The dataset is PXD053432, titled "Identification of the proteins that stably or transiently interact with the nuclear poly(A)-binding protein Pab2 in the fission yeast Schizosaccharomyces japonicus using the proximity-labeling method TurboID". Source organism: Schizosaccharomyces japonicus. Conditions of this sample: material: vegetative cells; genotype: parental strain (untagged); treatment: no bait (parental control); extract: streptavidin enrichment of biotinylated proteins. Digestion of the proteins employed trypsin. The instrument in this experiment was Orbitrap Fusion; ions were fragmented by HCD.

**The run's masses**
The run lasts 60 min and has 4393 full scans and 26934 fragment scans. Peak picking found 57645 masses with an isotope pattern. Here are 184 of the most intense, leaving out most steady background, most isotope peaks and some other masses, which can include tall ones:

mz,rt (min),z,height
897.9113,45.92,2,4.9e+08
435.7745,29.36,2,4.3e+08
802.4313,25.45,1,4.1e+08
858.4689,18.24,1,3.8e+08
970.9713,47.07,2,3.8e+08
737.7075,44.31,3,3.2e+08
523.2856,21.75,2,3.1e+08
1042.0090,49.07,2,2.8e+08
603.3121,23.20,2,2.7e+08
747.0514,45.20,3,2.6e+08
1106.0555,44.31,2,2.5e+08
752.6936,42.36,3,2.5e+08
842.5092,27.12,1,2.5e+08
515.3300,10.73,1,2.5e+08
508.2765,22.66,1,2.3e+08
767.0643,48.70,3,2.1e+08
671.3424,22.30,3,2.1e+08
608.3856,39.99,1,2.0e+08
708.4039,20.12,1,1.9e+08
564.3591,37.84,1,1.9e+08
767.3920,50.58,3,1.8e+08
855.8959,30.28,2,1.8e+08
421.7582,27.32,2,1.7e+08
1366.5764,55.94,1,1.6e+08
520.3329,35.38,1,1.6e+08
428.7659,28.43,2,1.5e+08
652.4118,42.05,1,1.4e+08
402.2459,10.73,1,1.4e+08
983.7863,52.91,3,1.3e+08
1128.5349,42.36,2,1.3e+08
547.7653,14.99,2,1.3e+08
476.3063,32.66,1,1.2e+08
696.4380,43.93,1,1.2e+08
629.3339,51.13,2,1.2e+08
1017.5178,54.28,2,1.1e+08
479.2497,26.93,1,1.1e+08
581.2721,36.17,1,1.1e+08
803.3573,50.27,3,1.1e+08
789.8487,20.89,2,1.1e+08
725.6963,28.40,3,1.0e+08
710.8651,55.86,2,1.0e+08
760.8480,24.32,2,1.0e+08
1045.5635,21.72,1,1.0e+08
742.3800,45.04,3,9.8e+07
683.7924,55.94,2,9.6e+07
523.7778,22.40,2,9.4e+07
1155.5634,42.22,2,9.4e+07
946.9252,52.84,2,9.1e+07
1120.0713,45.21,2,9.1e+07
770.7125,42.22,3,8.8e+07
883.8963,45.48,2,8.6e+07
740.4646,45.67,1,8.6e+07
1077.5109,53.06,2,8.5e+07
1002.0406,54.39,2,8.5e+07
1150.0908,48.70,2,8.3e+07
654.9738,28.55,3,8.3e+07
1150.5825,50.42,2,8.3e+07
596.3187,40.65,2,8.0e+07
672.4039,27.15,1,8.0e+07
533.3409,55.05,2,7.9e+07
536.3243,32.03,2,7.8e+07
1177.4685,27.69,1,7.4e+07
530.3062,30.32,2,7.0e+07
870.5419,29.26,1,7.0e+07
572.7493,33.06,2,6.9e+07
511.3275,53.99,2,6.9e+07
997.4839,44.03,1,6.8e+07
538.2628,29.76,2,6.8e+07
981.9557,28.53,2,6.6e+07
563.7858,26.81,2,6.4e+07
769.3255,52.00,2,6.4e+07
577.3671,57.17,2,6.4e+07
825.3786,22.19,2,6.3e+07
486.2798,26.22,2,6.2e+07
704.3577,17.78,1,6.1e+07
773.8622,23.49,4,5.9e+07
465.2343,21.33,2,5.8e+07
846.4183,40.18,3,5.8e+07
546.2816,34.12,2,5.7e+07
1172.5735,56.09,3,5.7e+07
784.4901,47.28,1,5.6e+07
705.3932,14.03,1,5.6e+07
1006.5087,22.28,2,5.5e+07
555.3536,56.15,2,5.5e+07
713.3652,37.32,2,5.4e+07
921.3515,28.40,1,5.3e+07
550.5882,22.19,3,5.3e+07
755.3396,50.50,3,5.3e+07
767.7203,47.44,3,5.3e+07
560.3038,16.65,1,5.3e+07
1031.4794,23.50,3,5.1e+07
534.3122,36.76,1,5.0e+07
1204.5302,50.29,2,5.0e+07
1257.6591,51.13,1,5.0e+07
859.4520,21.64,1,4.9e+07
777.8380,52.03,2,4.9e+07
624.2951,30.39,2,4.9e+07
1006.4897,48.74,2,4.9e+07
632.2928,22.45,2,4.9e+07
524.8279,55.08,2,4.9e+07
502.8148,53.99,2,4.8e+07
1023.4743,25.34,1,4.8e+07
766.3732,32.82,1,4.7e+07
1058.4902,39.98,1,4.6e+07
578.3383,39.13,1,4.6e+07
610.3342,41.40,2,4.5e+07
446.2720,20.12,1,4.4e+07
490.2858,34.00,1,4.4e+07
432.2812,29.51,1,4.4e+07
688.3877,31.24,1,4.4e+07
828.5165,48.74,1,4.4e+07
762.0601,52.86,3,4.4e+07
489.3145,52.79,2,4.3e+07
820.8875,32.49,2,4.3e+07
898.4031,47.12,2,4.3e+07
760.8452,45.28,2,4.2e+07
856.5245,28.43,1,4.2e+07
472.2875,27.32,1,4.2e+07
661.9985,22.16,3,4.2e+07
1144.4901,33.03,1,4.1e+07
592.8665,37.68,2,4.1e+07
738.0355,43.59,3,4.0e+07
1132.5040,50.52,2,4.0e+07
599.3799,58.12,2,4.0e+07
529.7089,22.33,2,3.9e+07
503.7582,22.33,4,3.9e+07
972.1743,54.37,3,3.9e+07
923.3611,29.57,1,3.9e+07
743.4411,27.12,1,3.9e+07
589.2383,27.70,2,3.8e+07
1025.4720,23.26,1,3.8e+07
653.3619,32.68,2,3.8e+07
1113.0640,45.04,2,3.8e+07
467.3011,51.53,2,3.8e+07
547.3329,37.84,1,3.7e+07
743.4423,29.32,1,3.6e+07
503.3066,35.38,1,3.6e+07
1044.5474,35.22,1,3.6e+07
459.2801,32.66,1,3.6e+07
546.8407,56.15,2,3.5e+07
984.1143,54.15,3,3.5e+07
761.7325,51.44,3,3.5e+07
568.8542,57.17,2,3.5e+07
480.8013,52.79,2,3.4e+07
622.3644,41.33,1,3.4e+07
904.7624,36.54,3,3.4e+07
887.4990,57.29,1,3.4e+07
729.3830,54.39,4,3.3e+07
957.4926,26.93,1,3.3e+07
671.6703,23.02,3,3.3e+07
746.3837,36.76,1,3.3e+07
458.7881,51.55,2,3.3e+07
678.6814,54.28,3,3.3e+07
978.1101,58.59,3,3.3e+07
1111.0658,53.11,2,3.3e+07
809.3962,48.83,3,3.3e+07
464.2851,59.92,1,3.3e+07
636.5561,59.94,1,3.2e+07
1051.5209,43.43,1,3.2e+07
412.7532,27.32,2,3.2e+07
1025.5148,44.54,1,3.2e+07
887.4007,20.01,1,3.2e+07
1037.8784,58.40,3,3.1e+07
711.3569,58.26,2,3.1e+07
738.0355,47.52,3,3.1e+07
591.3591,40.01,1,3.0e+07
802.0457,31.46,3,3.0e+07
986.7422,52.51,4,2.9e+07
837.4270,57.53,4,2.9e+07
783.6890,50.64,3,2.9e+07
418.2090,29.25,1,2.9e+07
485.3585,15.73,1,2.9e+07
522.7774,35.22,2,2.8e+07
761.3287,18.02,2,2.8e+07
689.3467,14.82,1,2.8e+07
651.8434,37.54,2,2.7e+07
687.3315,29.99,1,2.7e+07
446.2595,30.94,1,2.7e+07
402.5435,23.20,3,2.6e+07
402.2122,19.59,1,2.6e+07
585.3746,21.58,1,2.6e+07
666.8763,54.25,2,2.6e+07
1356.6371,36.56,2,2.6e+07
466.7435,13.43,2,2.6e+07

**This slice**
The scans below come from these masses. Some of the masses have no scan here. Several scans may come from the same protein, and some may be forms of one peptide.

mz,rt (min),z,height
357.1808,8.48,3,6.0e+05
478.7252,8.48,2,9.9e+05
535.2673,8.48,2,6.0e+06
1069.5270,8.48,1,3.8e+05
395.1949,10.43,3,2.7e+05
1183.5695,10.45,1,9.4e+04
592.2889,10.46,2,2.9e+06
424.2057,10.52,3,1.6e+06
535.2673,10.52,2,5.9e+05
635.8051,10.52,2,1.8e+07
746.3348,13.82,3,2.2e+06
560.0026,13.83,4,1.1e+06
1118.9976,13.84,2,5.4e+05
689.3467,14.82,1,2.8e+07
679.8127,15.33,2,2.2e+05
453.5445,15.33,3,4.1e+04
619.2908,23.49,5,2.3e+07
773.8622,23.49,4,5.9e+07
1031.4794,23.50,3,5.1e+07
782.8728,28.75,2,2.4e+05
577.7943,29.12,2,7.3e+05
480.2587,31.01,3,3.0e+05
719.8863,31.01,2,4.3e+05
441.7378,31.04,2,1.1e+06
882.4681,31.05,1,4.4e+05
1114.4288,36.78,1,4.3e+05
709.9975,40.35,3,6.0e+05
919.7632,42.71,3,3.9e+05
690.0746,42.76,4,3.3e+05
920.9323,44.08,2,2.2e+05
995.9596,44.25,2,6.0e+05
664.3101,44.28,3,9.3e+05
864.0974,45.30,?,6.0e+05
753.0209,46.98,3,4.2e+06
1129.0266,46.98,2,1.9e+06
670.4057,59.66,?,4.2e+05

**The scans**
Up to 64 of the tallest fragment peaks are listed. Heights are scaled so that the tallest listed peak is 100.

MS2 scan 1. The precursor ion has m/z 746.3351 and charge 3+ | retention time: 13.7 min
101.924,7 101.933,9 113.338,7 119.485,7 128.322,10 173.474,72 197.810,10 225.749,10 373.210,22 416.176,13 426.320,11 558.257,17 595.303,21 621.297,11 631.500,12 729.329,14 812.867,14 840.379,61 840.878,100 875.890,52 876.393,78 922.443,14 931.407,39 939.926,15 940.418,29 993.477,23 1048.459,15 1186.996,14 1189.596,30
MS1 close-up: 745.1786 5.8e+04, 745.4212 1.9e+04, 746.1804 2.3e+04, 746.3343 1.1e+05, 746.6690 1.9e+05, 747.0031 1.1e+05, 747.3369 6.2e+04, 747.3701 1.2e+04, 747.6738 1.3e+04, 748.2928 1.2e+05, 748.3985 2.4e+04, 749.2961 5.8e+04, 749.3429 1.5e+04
Best match: AASEQAGEGSC(cam)PVATSSHHPEK
P(correct): 90%
From: Reticulon-like protein (rtn1, B6JZ25)
Fragment matches: y3+ 373.21, internal ASEQ 416.18, b6+ 558.26, y11++ 595.30, y16++ 840.38, y16++ isotope 840.88, y17++ 875.89, y17++ isotope 876.39, y8+ 922.44, y18-NH3++ 931.41, y18++ 939.93, y9+ 993.48, y11+ 1189.60

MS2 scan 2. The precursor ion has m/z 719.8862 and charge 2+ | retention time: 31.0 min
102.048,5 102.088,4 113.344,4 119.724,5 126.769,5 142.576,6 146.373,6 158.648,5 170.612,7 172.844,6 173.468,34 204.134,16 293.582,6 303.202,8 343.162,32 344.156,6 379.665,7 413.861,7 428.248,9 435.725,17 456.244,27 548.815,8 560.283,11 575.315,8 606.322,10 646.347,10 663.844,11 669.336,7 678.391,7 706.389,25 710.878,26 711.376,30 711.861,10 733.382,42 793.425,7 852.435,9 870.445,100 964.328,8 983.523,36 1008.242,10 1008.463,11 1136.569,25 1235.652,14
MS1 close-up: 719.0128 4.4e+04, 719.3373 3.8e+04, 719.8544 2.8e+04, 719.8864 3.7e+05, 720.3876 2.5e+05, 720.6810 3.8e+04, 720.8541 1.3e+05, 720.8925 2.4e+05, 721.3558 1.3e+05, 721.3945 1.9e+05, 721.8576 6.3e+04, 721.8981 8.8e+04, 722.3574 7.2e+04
Best match: LNDLLHSASANVGK
P(correct): 99%
From: Reticulon-like protein (rtn1, B6JZ25)
Fragment matches: y2+ 204.13, y3+ 303.20, b3+ 343.16, internal ASAN 344.16, a4+ 428.25, y9++ 435.73, b4+ 456.24, y11++ 548.82, b11-NH3++ 560.28, y6+ 575.32, y12++ 606.32, y7+ 646.35, a6+ 678.39, b6+ 706.39, precursor-H2O++ 710.88, precursor-NH3++ 711.38, y8+ 733.38, b7+ 793.43, y9-H2O+ 852.44, y9+ 870.45, y10+ 983.52, b11+ 1136.57, b12+ 1235.65

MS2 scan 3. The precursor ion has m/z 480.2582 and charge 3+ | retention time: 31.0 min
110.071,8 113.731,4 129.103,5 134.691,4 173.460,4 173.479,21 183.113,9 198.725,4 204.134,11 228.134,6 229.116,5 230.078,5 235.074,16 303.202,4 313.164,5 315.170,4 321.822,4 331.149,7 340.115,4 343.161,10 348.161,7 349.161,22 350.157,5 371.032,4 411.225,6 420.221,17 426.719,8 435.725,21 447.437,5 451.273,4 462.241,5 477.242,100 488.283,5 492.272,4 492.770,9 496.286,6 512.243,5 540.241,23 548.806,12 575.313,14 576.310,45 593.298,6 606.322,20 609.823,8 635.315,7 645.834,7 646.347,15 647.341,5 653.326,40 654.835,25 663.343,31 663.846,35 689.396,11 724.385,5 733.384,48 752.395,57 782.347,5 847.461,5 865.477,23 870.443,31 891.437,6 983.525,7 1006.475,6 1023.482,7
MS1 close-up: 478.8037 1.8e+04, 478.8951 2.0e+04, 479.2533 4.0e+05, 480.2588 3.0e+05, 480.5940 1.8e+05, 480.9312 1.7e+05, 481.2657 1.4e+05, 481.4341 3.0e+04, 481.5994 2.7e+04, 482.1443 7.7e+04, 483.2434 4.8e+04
Same neutral mass as scan 2, at another charge and at about the same time. The peaks in common include that scan's y6+, y7+, y8+, y9+, y9++, y10+, y11++ and y12++.
Best match: LNDLLHSASANVGK
P(correct): 99%
From: Reticulon-like protein (rtn1, B6JZ25)
Fragment matches: imm H 110.07, y1-H2O+ 129.10, y2+ 204.13, b2+ 228.13, y3+ 303.20, b3+ 343.16, y9-H2O++ 426.72, y9++ 435.73, y5+ 488.28, y11++ 548.81, y6+ 575.31, y12++ 606.32, y7+ 646.35, y13-NH3++ 654.84, y13++ 663.34, y13++ isotope 663.85, y8+ 733.38, y9+ 870.44, y10+ 983.53
Looks chimeric with: SSVHEIVLVGGSTR, charge 3, m/z 480.93; its peaks: y4+ 420.22, y5+ 477.24, b5+ 540.24, y6+ 576.31, b6+ 653.33, y7+ 689.40, b7+ 752.40, b8+ 865.48

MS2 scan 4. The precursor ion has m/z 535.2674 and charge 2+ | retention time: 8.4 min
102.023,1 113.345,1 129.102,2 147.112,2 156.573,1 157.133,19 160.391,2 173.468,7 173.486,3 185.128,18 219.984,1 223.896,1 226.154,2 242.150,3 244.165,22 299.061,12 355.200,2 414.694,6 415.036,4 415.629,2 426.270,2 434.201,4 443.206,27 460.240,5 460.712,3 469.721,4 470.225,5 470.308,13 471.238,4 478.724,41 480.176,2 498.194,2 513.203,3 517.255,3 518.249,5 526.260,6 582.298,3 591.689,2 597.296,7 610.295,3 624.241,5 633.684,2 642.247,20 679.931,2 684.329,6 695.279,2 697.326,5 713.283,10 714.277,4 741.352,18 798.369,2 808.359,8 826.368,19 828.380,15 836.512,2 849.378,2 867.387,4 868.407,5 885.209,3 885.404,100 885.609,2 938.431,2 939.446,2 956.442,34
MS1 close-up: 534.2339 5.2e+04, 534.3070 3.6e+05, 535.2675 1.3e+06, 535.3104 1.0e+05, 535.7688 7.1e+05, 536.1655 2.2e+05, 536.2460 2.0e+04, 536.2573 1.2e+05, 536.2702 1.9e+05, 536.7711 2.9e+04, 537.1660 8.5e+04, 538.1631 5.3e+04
Best match: LAGSGSHSEPK
P(correct): 99%
From: Reticulon-like protein (rtn1, B6JZ25)
Fragment matches: y1-H2O+ 129.10, y1+ 147.11, a2+ 157.13, b2+ 185.13, y2-H2O+ 226.15, b3+ 242.15, y2+ 244.17, y3-H2O+ 355.20, y8++ 414.69, y9-H2O++ 434.20, y9++ 443.21, y4+ 460.24, y10-H2O++ 469.72, y10-H2O++ isotope 470.23, y10++ 478.72, precursor-H2O++ 526.26, a7+ 582.30, y5+ 597.30, b7+ 610.30, y6+ 684.33, b8+ 697.33, y7+ 741.35, a9+ 798.37, b9-H2O+ 808.36, b9+ 826.37, y8+ 828.38, y9-H2O+ 867.39, y9+ 885.40, y10-H2O+ 938.43, y10+ 956.44

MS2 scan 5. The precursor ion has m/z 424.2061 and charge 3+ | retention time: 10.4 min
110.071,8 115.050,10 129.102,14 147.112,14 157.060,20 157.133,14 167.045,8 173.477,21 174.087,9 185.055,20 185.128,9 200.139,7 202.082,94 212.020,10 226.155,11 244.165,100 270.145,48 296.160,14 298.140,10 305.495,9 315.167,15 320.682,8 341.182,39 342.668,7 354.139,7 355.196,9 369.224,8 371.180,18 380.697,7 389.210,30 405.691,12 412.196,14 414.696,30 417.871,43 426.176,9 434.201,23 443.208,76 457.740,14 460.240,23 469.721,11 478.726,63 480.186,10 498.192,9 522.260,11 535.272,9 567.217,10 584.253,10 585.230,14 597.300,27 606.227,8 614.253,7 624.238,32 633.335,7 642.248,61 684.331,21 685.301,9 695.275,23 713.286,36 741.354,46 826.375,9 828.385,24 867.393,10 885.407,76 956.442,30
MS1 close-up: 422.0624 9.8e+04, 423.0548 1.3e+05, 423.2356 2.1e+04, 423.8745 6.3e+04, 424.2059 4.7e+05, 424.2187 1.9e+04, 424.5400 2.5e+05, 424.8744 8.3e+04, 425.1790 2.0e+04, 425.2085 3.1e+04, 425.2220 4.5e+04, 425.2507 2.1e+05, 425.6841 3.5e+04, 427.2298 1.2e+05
Against scan 4, the neutral mass is about 201.08 Da heavier. Shared peaks include scan 4's y6+, y7+, y8+, y8++, y9+, y9++, y10+ and y10++.
Best match: SNLAGSGSHSEPK
P(correct): 99%
From: Reticulon-like protein (rtn1, B6JZ25)
Fragment matches: imm H 110.07, y1-H2O+ 129.10, y1+ 147.11, internal LA-CO 157.13, a2+ 174.09, b2-NH3+ 185.06, internal LA 185.13, b2+ 202.08, y2-H2O+ 226.16, y2+ 244.17, b3-NH3+ 298.14, b3+ 315.17, y6++ 342.67, internal HSE 354.14, y3-H2O+ 355.20, y7++ 371.18, y8-H2O++ 405.69, y8++ 414.70, y9-H2O++ 434.20, y9++ 443.21, y4+ 460.24, y10-H2O++ 469.72, y10++ 478.73, y11++ 535.27, y5+ 597.30, y6+ 684.33, y7+ 741.35, y8+ 828.39, y9-H2O+ 867.39, y9+ 885.41, y10+ 956.44

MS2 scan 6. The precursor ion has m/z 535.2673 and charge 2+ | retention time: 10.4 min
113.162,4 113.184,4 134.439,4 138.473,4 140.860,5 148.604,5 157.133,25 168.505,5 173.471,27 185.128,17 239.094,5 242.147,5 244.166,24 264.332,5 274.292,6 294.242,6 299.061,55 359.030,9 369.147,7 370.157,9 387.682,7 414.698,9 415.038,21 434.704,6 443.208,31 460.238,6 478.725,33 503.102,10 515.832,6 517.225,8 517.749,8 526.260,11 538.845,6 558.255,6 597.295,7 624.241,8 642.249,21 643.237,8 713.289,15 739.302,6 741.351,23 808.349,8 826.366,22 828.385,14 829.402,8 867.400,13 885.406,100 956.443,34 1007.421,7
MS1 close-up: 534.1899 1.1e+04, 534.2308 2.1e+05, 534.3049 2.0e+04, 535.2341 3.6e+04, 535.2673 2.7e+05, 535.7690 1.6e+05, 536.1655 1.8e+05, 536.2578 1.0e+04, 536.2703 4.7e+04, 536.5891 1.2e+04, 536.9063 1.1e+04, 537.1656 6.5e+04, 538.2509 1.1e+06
The same precursor as scan 4, but 2 min later. The peaks in common include scan 4's y5+, y7+, y8+, y8++, y9+, y9++, y10+ and y10++.
Best match: LAGSGSHSEPK
P(correct): 99%
From: Reticulon-like protein (rtn1, B6JZ25)
Fragment matches: a2+ 157.13, b2+ 185.13, b3+ 242.15, y2+ 244.17, y8++ 414.70, y9++ 443.21, y4+ 460.24, y10++ 478.73, precursor-H2O++ 526.26, y5+ 597.30, y7+ 741.35, b9+ 826.37, y8+ 828.39, y9-H2O+ 867.40, y9+ 885.41, y10+ 956.44

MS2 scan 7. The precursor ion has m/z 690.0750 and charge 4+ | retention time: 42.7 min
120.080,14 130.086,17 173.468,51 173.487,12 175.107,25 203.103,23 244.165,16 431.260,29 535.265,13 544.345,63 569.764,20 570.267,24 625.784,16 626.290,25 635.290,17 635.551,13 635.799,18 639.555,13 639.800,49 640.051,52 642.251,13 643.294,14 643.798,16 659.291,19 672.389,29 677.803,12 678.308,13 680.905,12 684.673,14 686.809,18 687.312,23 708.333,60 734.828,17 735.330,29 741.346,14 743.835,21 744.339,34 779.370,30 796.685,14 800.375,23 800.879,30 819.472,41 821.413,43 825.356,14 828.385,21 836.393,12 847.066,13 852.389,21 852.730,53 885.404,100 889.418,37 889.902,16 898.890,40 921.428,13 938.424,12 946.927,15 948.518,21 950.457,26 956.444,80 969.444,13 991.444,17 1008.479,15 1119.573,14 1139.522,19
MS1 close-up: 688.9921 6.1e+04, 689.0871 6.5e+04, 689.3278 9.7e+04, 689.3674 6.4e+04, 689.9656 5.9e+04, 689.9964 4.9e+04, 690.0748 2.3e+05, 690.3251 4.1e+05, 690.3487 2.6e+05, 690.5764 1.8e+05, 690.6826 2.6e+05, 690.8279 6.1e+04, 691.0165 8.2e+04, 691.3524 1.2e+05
Against scan 5, this peptide measures about 1486.67 Da heavier. Recurring here: scan 5's y2+, y7+, y8+, y9+, y10+ and y11++.
Best match: TTPATSAHVDPDFFSNLAGSGSHSEPK
P(correct): 90%
From: Reticulon-like protein (rtn1, B6JZ25)
Fragment matches: imm F 120.08, y1-NH3+ 130.09, a2+ 175.11, b2+ 203.10, y2+ 244.17, y11++ 535.27, y13++ 635.80, b14-H2O++ 735.33, y7+ 741.35, b14++ 744.34, y8+ 828.39, y25+++ 852.39, y25+++ isotope 852.73, y9+ 885.40, y10-H2O+ 938.42, y10+ 956.44

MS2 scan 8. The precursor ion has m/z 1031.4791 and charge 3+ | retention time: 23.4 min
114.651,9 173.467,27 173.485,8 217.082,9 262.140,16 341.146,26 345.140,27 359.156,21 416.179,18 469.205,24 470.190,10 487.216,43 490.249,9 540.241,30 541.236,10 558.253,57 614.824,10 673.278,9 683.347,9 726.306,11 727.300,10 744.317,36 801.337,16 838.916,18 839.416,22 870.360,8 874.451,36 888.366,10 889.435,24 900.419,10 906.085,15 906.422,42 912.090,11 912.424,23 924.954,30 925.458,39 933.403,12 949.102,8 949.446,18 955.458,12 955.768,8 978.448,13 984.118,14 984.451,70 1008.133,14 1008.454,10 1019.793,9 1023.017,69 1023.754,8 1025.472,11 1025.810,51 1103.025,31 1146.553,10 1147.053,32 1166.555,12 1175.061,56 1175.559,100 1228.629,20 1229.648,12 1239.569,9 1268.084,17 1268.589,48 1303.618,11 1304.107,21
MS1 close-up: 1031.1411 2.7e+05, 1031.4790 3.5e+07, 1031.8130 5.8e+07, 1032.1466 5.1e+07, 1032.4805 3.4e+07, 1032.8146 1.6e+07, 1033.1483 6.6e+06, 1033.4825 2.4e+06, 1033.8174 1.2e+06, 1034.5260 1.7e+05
Against scan 1, this peptide measures about 855.43 Da heavier. Recurring here: scan 1's b6+. Shifted by that mass, divided by the ion's charge: that scan's y3+ to 1228.63 (y11+ here), y11++ to 1023.02 (y19++ here), y16++ to 1268.08 (y24++ here), y17++ to 1303.62 (y25++ here).
Best match: AASEQAGEGSC(cam)PVATSSHHPEKPTSVLDDK
P(correct): 99%
From: Reticulon-like protein (rtn1, B6JZ25)
Fragment matches: internal SE 217.08, y2+ 262.14, b4-H2O+ 341.15, internal SEQ 345.14, b4+ 359.16, internal ASEQ 416.18, b5-H2O+ 469.21, b5-NH3+ 470.19, b5+ 487.22, y4+ 490.25, b6-H2O+ 540.24, b6+ 558.25, y11++ 614.82, y12++ 683.35, b8-H2O+ 726.31, b8-NH3+ 727.30, b8+ 744.32, b9+ 801.34, y15++ 838.92, y15++ isotope 839.42, b10-H2O+ 870.36, y8+ 874.45, b10+ 888.37, y16++ 889.44, y17++ 924.95, y17++ isotope 925.46, y28+++ 984.12, y19++ 1023.02, precursor-H2O+++ 1025.47, precursor-NH3+++ 1025.81, y20++ 1103.03, y21++ 1146.55, y22-NH3++ 1166.56, y22++ 1175.06, y22++ isotope 1175.56, y11+ 1228.63, y23++ 1239.57, y24++ 1268.08, y24++ isotope 1268.59, y25++ 1303.62

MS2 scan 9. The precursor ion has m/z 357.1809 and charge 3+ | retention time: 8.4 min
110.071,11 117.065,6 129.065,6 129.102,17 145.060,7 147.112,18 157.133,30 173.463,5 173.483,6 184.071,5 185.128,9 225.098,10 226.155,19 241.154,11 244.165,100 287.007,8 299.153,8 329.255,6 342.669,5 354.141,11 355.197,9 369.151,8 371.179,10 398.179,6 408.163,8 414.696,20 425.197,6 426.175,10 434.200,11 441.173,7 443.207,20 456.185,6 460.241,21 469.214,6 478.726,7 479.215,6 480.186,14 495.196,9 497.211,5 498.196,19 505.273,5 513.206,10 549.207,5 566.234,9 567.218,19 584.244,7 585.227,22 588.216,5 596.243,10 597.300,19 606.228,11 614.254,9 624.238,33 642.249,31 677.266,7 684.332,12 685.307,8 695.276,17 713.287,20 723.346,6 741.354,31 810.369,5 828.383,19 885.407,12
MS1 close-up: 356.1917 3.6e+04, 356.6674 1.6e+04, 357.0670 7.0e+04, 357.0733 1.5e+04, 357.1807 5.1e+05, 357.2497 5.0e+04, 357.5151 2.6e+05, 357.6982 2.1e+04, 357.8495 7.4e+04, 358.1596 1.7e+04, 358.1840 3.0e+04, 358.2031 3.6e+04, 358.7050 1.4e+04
Same neutral mass as scan 4, at another charge and at about the same time. Shared peaks include scan 4's y5+, y6+, y7+, y8+, y8++, y9+, y9++ and y10++.
Best match: LAGSGSHSEPK
P(correct): 99%
From: Reticulon-like protein (rtn1, B6JZ25)
Fragment matches: imm H 110.07, internal GS-CO 117.07, internal AG 129.07, y1-H2O+ 129.10, internal GS 145.06, y1+ 147.11, a2+ 157.13, b2+ 185.13, internal SH 225.10, y2-H2O+ 226.16, y2+ 244.17, y5++ 299.15, y6++ 342.67, internal HSE 354.14, y3-H2O+ 355.20, internal SGSH 369.15, y7++ 371.18, y8++ 414.70, y9-H2O++ 434.20, internal SHSE 441.17, y9++ 443.21, y4+ 460.24, y10++ 478.73, y5+ 597.30, y6+ 684.33, y7-H2O+ 723.35, y7+ 741.35, y8-H2O+ 810.37, y8+ 828.38, y9+ 885.41

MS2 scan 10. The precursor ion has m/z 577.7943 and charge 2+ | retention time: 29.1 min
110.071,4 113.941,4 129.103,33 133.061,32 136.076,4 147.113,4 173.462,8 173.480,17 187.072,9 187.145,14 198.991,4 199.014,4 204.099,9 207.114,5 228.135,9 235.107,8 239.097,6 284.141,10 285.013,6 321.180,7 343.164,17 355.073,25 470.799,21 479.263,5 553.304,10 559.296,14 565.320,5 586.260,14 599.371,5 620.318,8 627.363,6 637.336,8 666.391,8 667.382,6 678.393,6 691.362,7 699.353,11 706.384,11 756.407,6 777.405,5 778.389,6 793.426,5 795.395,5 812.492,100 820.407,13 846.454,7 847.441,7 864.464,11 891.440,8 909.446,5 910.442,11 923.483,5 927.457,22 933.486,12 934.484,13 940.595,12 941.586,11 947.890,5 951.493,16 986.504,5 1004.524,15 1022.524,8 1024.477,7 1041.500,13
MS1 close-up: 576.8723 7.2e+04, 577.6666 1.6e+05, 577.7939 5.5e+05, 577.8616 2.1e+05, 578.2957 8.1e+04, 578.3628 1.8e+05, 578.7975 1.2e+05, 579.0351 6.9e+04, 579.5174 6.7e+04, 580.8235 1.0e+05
Relative to scan 3, the neutral mass is about 284.18 Da lighter. Shared peaks include that scan's b2+ and b3+. Shifted by that mass: scan 3's y5+ to 204.10 (y2+ here), y9+ to 586.26 (y6+ here), y10+ to 699.35 (y7+ here).
Best match: LNDLLHSASAN
P(correct): 99%
From: Reticulon-like protein (rtn1, B6JZ25)
Fragment matches: imm H 110.07, y1+ 133.06, y2-NH3+ 187.07, y2+ 204.10, b2+ 228.14, b3+ 343.16, internal DLLH 479.26, y6+ 586.26, a6+ 678.39, y7+ 699.35, b6+ 706.38, b7+ 793.43, y8-NH3+ 795.40, b8-H2O+ 846.45, b8-NH3+ 847.44, b8+ 864.46, y9-H2O+ 909.45, y9-NH3+ 910.44, y9+ 927.46, b9-H2O+ 933.49, b9-H2O+ isotope 934.48, b9+ 951.49, b10-H2O+ 1004.52, b10+ 1022.52, y10-NH3+ 1024.48, y10+ 1041.50

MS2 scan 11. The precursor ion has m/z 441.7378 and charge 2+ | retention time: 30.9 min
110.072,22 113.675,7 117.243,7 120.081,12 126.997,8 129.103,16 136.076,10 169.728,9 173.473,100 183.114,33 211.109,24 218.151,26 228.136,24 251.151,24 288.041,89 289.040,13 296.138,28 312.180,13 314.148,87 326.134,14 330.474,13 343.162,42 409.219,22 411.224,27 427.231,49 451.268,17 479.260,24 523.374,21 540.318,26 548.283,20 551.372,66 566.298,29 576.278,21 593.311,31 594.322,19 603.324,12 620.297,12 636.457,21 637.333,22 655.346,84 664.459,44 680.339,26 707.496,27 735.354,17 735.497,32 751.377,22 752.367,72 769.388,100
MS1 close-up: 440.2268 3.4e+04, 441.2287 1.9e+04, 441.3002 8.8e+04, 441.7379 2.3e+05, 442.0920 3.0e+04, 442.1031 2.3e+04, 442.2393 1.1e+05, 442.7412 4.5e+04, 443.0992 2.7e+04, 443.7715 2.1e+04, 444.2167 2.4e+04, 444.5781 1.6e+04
Against scan 10, this peptide measures about 272.11 Da lighter. Shared peaks include scan 10's b2+ and b3+. Moved by the same mass: that scan's y6+ to 314.15 (y3+ here), y7+ to 427.23 (y4+ here), y9+ to 655.35 (y6+ here), y10+ to 769.39 (y7+ here).
Best match: LNDLLHSA
P(correct): 99%
From: Reticulon-like protein (rtn1, B6JZ25)
Fragment matches: imm H 110.07, b2-NH3+ 211.11, b2+ 228.14, internal LH 251.15, y3-H2O+ 296.14, y3+ 314.15, b3-NH3+ 326.13, b3+ 343.16, y4-H2O+ 409.22, y4+ 427.23, internal LLHS 451.27, y5+ 540.32, y6-H2O+ 637.33, y6+ 655.35, y7-H2O+ 751.38, y7-NH3+ 752.37, y7+ 769.39

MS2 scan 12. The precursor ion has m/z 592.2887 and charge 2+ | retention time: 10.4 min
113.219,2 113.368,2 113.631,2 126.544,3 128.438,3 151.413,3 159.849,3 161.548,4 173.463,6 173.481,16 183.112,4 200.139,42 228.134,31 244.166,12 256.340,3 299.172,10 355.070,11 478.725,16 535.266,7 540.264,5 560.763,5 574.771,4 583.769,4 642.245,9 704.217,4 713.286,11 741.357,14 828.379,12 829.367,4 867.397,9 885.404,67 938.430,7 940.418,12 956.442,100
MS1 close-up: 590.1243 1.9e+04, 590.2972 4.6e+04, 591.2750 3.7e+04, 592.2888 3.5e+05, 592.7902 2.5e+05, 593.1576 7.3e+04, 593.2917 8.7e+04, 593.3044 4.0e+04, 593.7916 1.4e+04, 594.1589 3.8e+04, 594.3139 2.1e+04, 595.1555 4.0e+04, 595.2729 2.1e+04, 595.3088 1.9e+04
Relative to scan 5, the neutral mass is about 87.03 Da lighter. Shared peaks include scan 5's y2+, y7+, y8+, y9+, y10+, y10++ and y11++. Shifted by that mass: that scan's b3+ to 228.13 (b2+ here).
Best match: NLAGSGSHSEPK
P(correct): 99%
From: Reticulon-like protein (rtn1, B6JZ25)
Fragment matches: a2+ 200.14, b2+ 228.13, y2+ 244.17, b3+ 299.17, y10++ 478.73, y11++ 535.27, y7+ 741.36, y8+ 828.38, y9-H2O+ 867.40, y9+ 885.40, y10-H2O+ 938.43, b10+ 940.42, y10+ 956.44

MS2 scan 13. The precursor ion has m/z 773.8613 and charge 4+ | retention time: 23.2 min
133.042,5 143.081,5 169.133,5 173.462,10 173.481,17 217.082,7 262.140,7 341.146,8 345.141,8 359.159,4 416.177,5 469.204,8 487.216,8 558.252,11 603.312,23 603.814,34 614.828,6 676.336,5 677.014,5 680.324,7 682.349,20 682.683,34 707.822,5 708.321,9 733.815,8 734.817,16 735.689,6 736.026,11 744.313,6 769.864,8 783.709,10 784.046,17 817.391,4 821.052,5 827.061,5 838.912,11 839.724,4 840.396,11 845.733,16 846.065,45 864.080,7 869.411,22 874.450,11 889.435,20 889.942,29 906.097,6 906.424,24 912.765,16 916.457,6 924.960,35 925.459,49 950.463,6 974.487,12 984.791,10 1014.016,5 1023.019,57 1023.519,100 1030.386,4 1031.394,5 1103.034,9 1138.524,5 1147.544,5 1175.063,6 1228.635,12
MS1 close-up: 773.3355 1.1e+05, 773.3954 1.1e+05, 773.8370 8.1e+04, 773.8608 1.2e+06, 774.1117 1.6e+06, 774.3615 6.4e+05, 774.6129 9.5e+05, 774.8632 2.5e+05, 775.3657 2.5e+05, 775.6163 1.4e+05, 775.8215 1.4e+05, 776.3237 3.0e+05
Same neutral mass as scan 8, in a different charge state and at about the same time. Shared peaks include that scan's y11+, y11++, y15++, y16++, y17++, y19++, y20++ and y22++.
Best match: AASEQAGEGSC(cam)PVATSSHHPEKPTSVLDDK
P(correct): 99%
From: Reticulon-like protein (rtn1, B6JZ25)
Fragment matches: imm C(cam) 133.04, b2+ 143.08, y2+ 262.14, b4-H2O+ 341.15, internal SEQ 345.14, b4+ 359.16, internal ASEQ 416.18, b5-H2O+ 469.20, b5+ 487.22, b6+ 558.25, y11++ 614.83, y19+++ 682.35, y19+++ isotope 682.68, y20+++ 735.69, y20+++ isotope 736.03, b8+ 744.31, y22+++ 783.71, y22+++ isotope 784.05, y15++ 838.91, y24+++ 845.73, y24+++ isotope 846.07, y25+++ 869.41, y8+ 874.45, y16++ 889.44, y16++ isotope 889.94, b27+++ 906.10, y17-NH3++ 916.46, y17++ 924.96, y17++ isotope 925.46, y18++ 974.49, y19-H2O++ 1014.02, y19++ 1023.02, y19++ isotope 1023.52, b11-H2O+ 1030.39, b11-H2O+ isotope 1031.39, y20++ 1103.03, y22++ 1175.06, y11+ 1228.64

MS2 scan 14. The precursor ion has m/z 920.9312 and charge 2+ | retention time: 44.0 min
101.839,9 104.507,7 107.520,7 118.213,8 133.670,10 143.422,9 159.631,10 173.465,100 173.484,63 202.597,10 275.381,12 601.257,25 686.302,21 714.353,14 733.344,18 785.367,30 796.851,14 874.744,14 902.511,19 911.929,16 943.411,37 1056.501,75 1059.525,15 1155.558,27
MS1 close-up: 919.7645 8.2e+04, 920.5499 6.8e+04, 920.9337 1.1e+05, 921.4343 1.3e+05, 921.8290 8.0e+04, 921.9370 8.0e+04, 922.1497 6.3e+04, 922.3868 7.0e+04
Best match: VAEEEQVLDNLHSATDA
P(correct): 90%
From: Reticulon-like protein (rtn1, B6JZ25)
Fragment matches: y6+ 601.26, b6+ 686.30, y7+ 714.35, b7+ 785.37, precursor-H2O++ 911.93, y9+ 943.41, y10+ 1056.50, y11+ 1155.56

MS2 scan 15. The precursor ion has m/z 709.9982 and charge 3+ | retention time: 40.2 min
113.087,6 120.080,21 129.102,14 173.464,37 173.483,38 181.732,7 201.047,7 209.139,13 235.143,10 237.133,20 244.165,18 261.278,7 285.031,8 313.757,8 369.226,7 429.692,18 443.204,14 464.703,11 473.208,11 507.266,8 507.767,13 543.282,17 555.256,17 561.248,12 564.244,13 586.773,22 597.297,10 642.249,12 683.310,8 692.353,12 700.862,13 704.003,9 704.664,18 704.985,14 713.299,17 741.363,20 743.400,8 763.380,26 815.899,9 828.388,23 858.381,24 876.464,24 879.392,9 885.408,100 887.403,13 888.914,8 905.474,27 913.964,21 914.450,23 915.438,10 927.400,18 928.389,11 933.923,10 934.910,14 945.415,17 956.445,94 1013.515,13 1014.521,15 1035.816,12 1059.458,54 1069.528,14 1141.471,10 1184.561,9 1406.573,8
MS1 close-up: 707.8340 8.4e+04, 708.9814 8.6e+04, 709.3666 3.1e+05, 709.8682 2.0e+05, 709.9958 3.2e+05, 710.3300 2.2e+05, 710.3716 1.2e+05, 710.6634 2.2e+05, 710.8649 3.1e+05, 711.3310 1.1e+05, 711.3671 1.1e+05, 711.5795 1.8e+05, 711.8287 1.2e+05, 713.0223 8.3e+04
Compared with scan 7, this peptide measures about 629.30 Da lighter. Recurring here: that scan's y2+, y7+, y8+, y9+ and y10+. Shifted by that mass, divided by the ion's charge: scan 7's b14++ to 429.69 (b7++ here).
Best match: HVDPDFFSNLAGSGSHSEPK
P(correct): 99%
From: Reticulon-like protein (rtn1, B6JZ25)
Fragment matches: imm F 120.08, y1-H2O+ 129.10, a2+ 209.14, b2+ 237.13, y2+ 244.17, b7++ 429.69, y9++ 443.20, b8++ 473.21, b5+ 564.24, b10++ 586.77, y5+ 597.30, precursor-H2O+++ 704.00, y7+ 741.36, y8+ 828.39, b7+ 858.38, y9+ 885.41, y17++ 888.91, b8-H2O+ 927.40, b18-H2O++ 933.92, b8+ 945.42, y10+ 956.45, b9+ 1059.46, y11+ 1069.53

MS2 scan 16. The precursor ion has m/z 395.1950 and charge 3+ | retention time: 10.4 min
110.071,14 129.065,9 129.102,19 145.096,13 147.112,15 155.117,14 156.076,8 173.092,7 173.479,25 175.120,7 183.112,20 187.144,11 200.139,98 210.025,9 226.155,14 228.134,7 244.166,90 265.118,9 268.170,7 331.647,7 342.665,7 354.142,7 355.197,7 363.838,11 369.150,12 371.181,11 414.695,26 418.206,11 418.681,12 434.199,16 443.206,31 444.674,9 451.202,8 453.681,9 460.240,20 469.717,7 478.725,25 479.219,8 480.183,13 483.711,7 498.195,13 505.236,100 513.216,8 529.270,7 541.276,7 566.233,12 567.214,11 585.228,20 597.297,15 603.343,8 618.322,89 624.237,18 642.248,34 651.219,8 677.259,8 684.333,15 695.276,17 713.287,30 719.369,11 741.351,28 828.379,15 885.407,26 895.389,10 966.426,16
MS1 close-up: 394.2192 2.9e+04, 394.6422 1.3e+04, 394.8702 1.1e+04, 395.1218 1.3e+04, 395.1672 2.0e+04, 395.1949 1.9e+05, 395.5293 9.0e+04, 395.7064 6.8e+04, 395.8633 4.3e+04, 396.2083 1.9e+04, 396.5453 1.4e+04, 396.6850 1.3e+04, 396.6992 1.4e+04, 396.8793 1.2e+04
Same neutral mass as scan 12, in a different charge state and at about the same time. The peaks in common include that scan's b2+, y2+, y7+, y8+, y9+ and y10++.
Best match: NLAGSGSHSEPK
P(correct): 99%
From: Reticulon-like protein (rtn1, B6JZ25)
Fragment matches: imm H 110.07, y1-H2O+ 129.10, y1+ 147.11, a2+ 200.14, y2-H2O+ 226.16, b2+ 228.13, y2+ 244.17, y6++ 342.67, internal HSE 354.14, y3-H2O+ 355.20, internal SGSH 369.15, y7++ 371.18, y8++ 414.70, y9-H2O++ 434.20, y9++ 443.21, y4+ 460.24, y10-H2O++ 469.72, y10++ 478.73, y5+ 597.30, y6+ 684.33, y7+ 741.35, y8+ 828.38, y9+ 885.41

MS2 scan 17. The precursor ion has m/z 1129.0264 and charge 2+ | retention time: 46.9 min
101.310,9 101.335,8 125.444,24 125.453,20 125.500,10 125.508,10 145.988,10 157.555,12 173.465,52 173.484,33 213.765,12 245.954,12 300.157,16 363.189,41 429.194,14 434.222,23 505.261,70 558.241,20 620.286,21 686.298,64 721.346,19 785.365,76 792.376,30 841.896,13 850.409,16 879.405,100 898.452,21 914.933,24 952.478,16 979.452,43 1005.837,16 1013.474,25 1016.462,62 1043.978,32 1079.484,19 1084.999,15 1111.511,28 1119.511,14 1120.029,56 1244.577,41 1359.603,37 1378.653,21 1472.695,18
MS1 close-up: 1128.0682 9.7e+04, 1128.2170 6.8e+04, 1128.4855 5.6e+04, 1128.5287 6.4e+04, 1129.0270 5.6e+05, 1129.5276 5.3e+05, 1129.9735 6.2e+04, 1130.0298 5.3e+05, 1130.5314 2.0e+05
Compared with scan 14, the neutral mass is about 416.19 Da heavier. The peaks in common include scan 14's b6+ and b7+. Moved by the same mass: scan 14's y9+ to 1359.60 (y13+ here), y10+ to 1472.70 (y14+ here).
Best match: VAEEEQVLDN(deam)LHSATDAASEK
P(correct): 95%
From: Reticulon-like protein (rtn1, B6JZ25)
Fragment matches: b3+ 300.16, y3+ 363.19, b4+ 429.19, y4+ 434.22, y5+ 505.26, b5+ 558.24, y6+ 620.29, b6+ 686.30, y7+ 721.35, b7+ 785.37, y8+ 792.38, y16-NH3++ 841.90, y16++ 850.41, y9+ 879.41, b8+ 898.45, y17++ 914.93, y18++ 979.45, b9+ 1013.47, y10+ 1016.46, y19++ 1043.98, y20++ 1079.48, precursor-H2O++ 1120.03, y12+ 1244.58, y13+ 1359.60, b12+ 1378.65, y14+ 1472.70

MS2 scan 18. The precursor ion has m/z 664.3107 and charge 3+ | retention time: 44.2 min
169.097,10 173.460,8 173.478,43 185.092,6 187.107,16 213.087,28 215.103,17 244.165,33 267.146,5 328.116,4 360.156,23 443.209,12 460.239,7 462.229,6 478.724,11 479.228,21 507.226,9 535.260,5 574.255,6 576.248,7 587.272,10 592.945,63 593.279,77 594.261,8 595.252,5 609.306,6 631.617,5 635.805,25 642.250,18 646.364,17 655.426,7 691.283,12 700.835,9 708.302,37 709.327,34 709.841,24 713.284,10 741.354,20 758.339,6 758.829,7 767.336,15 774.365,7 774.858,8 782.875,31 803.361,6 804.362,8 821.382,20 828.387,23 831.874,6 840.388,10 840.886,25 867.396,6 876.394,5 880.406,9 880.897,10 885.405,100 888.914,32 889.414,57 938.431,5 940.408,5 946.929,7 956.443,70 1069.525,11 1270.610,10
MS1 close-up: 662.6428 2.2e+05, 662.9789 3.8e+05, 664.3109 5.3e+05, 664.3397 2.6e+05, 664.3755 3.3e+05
Against scan 15, this peptide measures about 137.06 Da lighter. The peaks in common include that scan's y2+, y7+, y8+, y9+, y9++, y10+, y11+ and y17++. Shifted by that mass: scan 15's y5+ to 460.24 (y4+ here).
Best match: VDPDFFSNLAGSGSHSEPK
P(correct): 99%
From: Reticulon-like protein (rtn1, B6JZ25)
Fragment matches: internal DP-CO 185.09, y3++ 187.11, internal DP 213.09, b2+ 215.10, y2+ 244.17, internal DPD 328.12, internal PDF 360.16, y9++ 443.21, y4+ 460.24, y10++ 478.72, internal PDFF 507.23, y11++ 535.26, b5+ 574.26, y17+++ 592.95, y17+++ isotope 593.28, y13++ 635.81, y14-NH3++ 700.84, internal PDFFSN 708.30, y7+ 741.35, y15-NH3++ 774.37, y15++ 782.88, y8+ 828.39, y16-NH3++ 831.87, y16++ 840.39, y9-H2O+ 867.40, y17-NH3++ 880.41, y9+ 885.41, y17++ 888.91, y17++ isotope 889.41, y10-H2O+ 938.43, y10+ 956.44, y11+ 1069.53, y13+ 1270.61

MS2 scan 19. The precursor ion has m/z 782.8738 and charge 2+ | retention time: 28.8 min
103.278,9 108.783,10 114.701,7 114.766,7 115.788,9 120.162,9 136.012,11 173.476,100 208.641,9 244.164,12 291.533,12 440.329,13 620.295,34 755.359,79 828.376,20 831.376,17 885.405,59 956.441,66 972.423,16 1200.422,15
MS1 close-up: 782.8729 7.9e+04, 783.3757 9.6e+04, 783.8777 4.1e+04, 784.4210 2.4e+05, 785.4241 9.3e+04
Against scan 5, this peptide measures about 294.14 Da heavier. The peaks in common include scan 5's y2+, y8+, y9+ and y10+.
Best match: FFSNLAGSGSHSEPK
P(correct): 90%
From: Reticulon-like protein (rtn1, B6JZ25)
Fragment matches: y2+ 244.16, y8+ 828.38, y9+ 885.41, y10+ 956.44

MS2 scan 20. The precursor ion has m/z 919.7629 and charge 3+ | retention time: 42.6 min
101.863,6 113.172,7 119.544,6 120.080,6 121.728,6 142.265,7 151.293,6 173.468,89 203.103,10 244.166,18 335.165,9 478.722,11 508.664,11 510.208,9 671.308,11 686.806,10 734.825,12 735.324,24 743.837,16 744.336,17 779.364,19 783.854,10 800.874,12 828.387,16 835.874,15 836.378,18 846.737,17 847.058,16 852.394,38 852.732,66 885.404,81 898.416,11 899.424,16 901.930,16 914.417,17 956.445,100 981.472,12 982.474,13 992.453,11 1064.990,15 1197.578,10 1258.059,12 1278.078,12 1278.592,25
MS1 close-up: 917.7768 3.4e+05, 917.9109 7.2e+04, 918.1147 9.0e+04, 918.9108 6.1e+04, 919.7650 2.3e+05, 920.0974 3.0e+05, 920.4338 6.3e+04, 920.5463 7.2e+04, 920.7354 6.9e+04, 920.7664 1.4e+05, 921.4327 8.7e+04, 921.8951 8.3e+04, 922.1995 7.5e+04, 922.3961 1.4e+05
The same neutral mass as scan 7, at another charge and at about the same time. The peaks in common include that scan's b2+, b14++, y2+, y8+, y9+, y10+ and y25+++.
Best match: TTPATSAHVDPDFFSNLAGSGSHSEPK
P(correct): 90%
From: Reticulon-like protein (rtn1, B6JZ25)
Fragment matches: imm F 120.08, b2+ 203.10, y2+ 244.17, y10++ 478.72, b14-H2O++ 735.32, b14++ 744.34, y8+ 828.39, b16-H2O++ 835.87, b16-NH3++ 836.38, y25+++ 852.39, y25+++ isotope 852.73, y9+ 885.40, y10+ 956.45, b10+ 981.47, b10+ isotope 982.47, y25++ 1278.08

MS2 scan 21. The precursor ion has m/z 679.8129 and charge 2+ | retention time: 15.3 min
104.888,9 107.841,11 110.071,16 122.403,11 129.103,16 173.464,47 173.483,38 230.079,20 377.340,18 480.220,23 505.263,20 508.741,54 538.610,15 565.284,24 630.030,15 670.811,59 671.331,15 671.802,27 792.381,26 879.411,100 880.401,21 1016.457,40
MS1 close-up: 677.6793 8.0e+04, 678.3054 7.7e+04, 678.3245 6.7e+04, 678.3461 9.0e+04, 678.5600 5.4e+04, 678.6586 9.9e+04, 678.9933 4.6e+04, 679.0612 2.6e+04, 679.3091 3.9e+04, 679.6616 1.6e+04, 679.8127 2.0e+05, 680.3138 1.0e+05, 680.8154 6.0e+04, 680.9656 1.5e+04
Relative to scan 17, this peptide measures about 898.43 Da lighter. The peaks in common include scan 17's y5+, y8+, y9+ and y10+. Moved by the same mass: that scan's b12+ to 480.22 (b4+ here).
Best match: DNLHSATDAASEK
P(correct): 90%
From: Reticulon-like protein (rtn1, B6JZ25)
Fragment matches: imm H 110.07, y1-H2O+ 129.10, b2+ 230.08, b4+ 480.22, y5+ 505.26, y10++ 508.74, y11++ 565.28, precursor-H2O++ 670.81, y8+ 792.38, y9+ 879.41, y10+ 1016.46

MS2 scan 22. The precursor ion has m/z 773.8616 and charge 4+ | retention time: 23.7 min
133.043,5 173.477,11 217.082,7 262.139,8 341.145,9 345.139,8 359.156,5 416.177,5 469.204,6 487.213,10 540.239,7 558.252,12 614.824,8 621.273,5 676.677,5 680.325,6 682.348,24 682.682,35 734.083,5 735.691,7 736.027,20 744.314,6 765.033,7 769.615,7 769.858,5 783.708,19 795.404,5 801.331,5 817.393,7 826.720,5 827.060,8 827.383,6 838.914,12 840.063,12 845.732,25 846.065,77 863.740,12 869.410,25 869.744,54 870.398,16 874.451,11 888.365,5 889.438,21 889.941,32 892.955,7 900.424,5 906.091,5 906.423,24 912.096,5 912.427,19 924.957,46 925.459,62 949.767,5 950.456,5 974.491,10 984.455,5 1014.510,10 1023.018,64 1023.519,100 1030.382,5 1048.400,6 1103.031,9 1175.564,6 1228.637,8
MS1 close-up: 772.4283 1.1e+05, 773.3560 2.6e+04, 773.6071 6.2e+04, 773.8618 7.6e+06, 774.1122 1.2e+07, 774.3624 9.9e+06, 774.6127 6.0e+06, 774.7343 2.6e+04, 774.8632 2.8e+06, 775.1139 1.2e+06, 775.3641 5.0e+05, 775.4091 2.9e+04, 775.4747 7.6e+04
Same precursor as scan 13. Shared peaks include scan 13's y18++, y19++, y19+++, y20++, y20+++, y22+++, y24+++ and y25+++.
Best match: AASEQAGEGSC(cam)PVATSSHHPEKPTSVLDDK
P(correct): 99%
From: Reticulon-like protein (rtn1, B6JZ25)
Fragment matches: imm C(cam) 133.04, internal SE 217.08, y2+ 262.14, b4-H2O+ 341.15, internal SEQ 345.14, b4+ 359.16, internal ASEQ 416.18, b5-H2O+ 469.20, b5+ 487.21, b6-H2O+ 540.24, b6+ 558.25, y11++ 614.82, y19+++ 682.35, y19+++ isotope 682.68, y20+++ 735.69, b8+ 744.31, y22+++ 783.71, y14++ 795.40, b9+ 801.33, y23+++ 826.72, y23+++ isotope 827.06, y15++ 838.91, y24+++ 845.73, y25+++ 869.41, y25+++ isotope 869.74, y8+ 874.45, b10+ 888.37, y16++ 889.44, y16++ isotope 889.94, b27+++ 906.09, y26+++ 912.10, y17++ 924.96, y17++ isotope 925.46, y18++ 974.49, y19-NH3++ 1014.51, y19++ 1023.02, y19++ isotope 1023.52, b11-H2O+ 1030.38, b11+ 1048.40, y20++ 1103.03, y11+ 1228.64

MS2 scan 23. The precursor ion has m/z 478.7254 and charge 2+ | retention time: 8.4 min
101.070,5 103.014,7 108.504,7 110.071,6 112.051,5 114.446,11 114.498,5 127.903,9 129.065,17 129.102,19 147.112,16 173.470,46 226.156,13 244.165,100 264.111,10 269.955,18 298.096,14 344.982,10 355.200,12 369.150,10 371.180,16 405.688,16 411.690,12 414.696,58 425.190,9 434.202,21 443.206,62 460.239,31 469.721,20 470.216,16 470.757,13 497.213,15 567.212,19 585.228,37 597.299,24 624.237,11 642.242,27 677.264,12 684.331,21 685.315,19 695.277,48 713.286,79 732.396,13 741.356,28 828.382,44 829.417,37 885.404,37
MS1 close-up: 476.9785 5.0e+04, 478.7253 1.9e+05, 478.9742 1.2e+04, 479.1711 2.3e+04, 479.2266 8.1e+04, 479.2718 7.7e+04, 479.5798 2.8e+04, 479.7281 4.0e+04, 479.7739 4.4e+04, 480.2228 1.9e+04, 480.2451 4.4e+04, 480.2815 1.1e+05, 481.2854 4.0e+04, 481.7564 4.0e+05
Compared with scan 6, the neutral mass is about 113.08 Da lighter. Recurring here: that scan's y2+, y4+, y5+, y7+, y8+, y8++, y9+ and y9++. Shifted by that mass: scan 6's b3+ to 129.07 (b2+ here), b9+ to 713.29 (b8+ here).
Best match: AGSGSHSEPK
P(correct): 99%
From: Reticulon-like protein (rtn1, B6JZ25)
Fragment matches: a2+ 101.07, imm H 110.07, b2+ 129.07, y1-H2O+ 129.10, y1+ 147.11, y2-H2O+ 226.16, y2+ 244.17, y3-H2O+ 355.20, internal SGSH 369.15, y7++ 371.18, y8-H2O++ 405.69, y8++ 414.70, y9-H2O++ 434.20, y9++ 443.21, y4+ 460.24, precursor-H2O++ 469.72, precursor-NH3++ 470.22, b6+ 497.21, y5+ 597.30, y6+ 684.33, b8-H2O+ 695.28, b8+ 713.29, y7+ 741.36, y8+ 828.38, y9+ 885.40

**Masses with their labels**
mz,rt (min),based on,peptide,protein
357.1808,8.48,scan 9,LAGSGSHSEPK,rtn1
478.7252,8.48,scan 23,AGSGSHSEPK,rtn1
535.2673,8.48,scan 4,LAGSGSHSEPK,rtn1
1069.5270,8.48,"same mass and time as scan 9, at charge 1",LAGSGSHSEPK,rtn1
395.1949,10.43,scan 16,NLAGSGSHSEPK,rtn1
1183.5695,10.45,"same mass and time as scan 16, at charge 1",NLAGSGSHSEPK,rtn1
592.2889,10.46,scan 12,NLAGSGSHSEPK,rtn1
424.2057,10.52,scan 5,SNLAGSGSHSEPK,rtn1
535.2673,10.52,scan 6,LAGSGSHSEPK,rtn1
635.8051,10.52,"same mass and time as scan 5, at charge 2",SNLAGSGSHSEPK,rtn1
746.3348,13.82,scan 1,AASEQAGEGSC(cam)PVATSSHHPEK,rtn1
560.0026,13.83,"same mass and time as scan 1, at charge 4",AASEQAGEGSC(cam)PVATSSHHPEK,rtn1
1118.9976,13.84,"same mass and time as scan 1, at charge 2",AASEQAGEGSC(cam)PVATSSHHPEK,rtn1
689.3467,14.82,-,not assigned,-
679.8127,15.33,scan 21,DNLHSATDAASEK,rtn1
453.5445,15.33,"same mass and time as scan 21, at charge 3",DNLHSATDAASEK,rtn1
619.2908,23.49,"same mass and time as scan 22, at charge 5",AASEQAGEGSC(cam)PVATSSHHPEKPTSVLDDK,rtn1
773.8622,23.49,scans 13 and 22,AASEQAGEGSC(cam)PVATSSHHPEKPTSVLDDK,rtn1
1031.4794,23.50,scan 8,AASEQAGEGSC(cam)PVATSSHHPEKPTSVLDDK,rtn1
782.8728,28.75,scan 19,FFSNLAGSGSHSEPK,rtn1
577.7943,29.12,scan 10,LNDLLHSASAN,rtn1
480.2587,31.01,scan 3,LNDLLHSASANVGK,rtn1
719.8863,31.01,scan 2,LNDLLHSASANVGK,rtn1
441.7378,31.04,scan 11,LNDLLHSA,rtn1
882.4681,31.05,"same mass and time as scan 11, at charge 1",LNDLLHSA,rtn1
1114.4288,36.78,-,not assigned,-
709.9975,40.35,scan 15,HVDPDFFSNLAGSGSHSEPK,rtn1
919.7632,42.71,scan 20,TTPATSAHVDPDFFSNLAGSGSHSEPK,rtn1
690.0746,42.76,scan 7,TTPATSAHVDPDFFSNLAGSGSHSEPK,rtn1
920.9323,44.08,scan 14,VAEEEQVLDNLHSATDA,rtn1
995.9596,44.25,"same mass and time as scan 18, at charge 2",VDPDFFSNLAGSGSHSEPK,rtn1
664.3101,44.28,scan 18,VDPDFFSNLAGSGSHSEPK,rtn1
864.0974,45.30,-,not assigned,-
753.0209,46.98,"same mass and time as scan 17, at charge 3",VAEEEQVLDN(deam)LHSATDAASEK,rtn1
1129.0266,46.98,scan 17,VAEEEQVLDN(deam)LHSATDAASEK,rtn1
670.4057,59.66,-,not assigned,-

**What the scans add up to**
- Scans 1, 2, 3, 4, 5, 6, 7, 8, 9, 10, 11, 12, 13, 14, 15, 16, 17, 18, 19, 20, 21, 22 and 23: 16 peptides of Reticulon-like protein (rtn1, B6JZ25). These scans cover residues 17-108 of its 425 residues.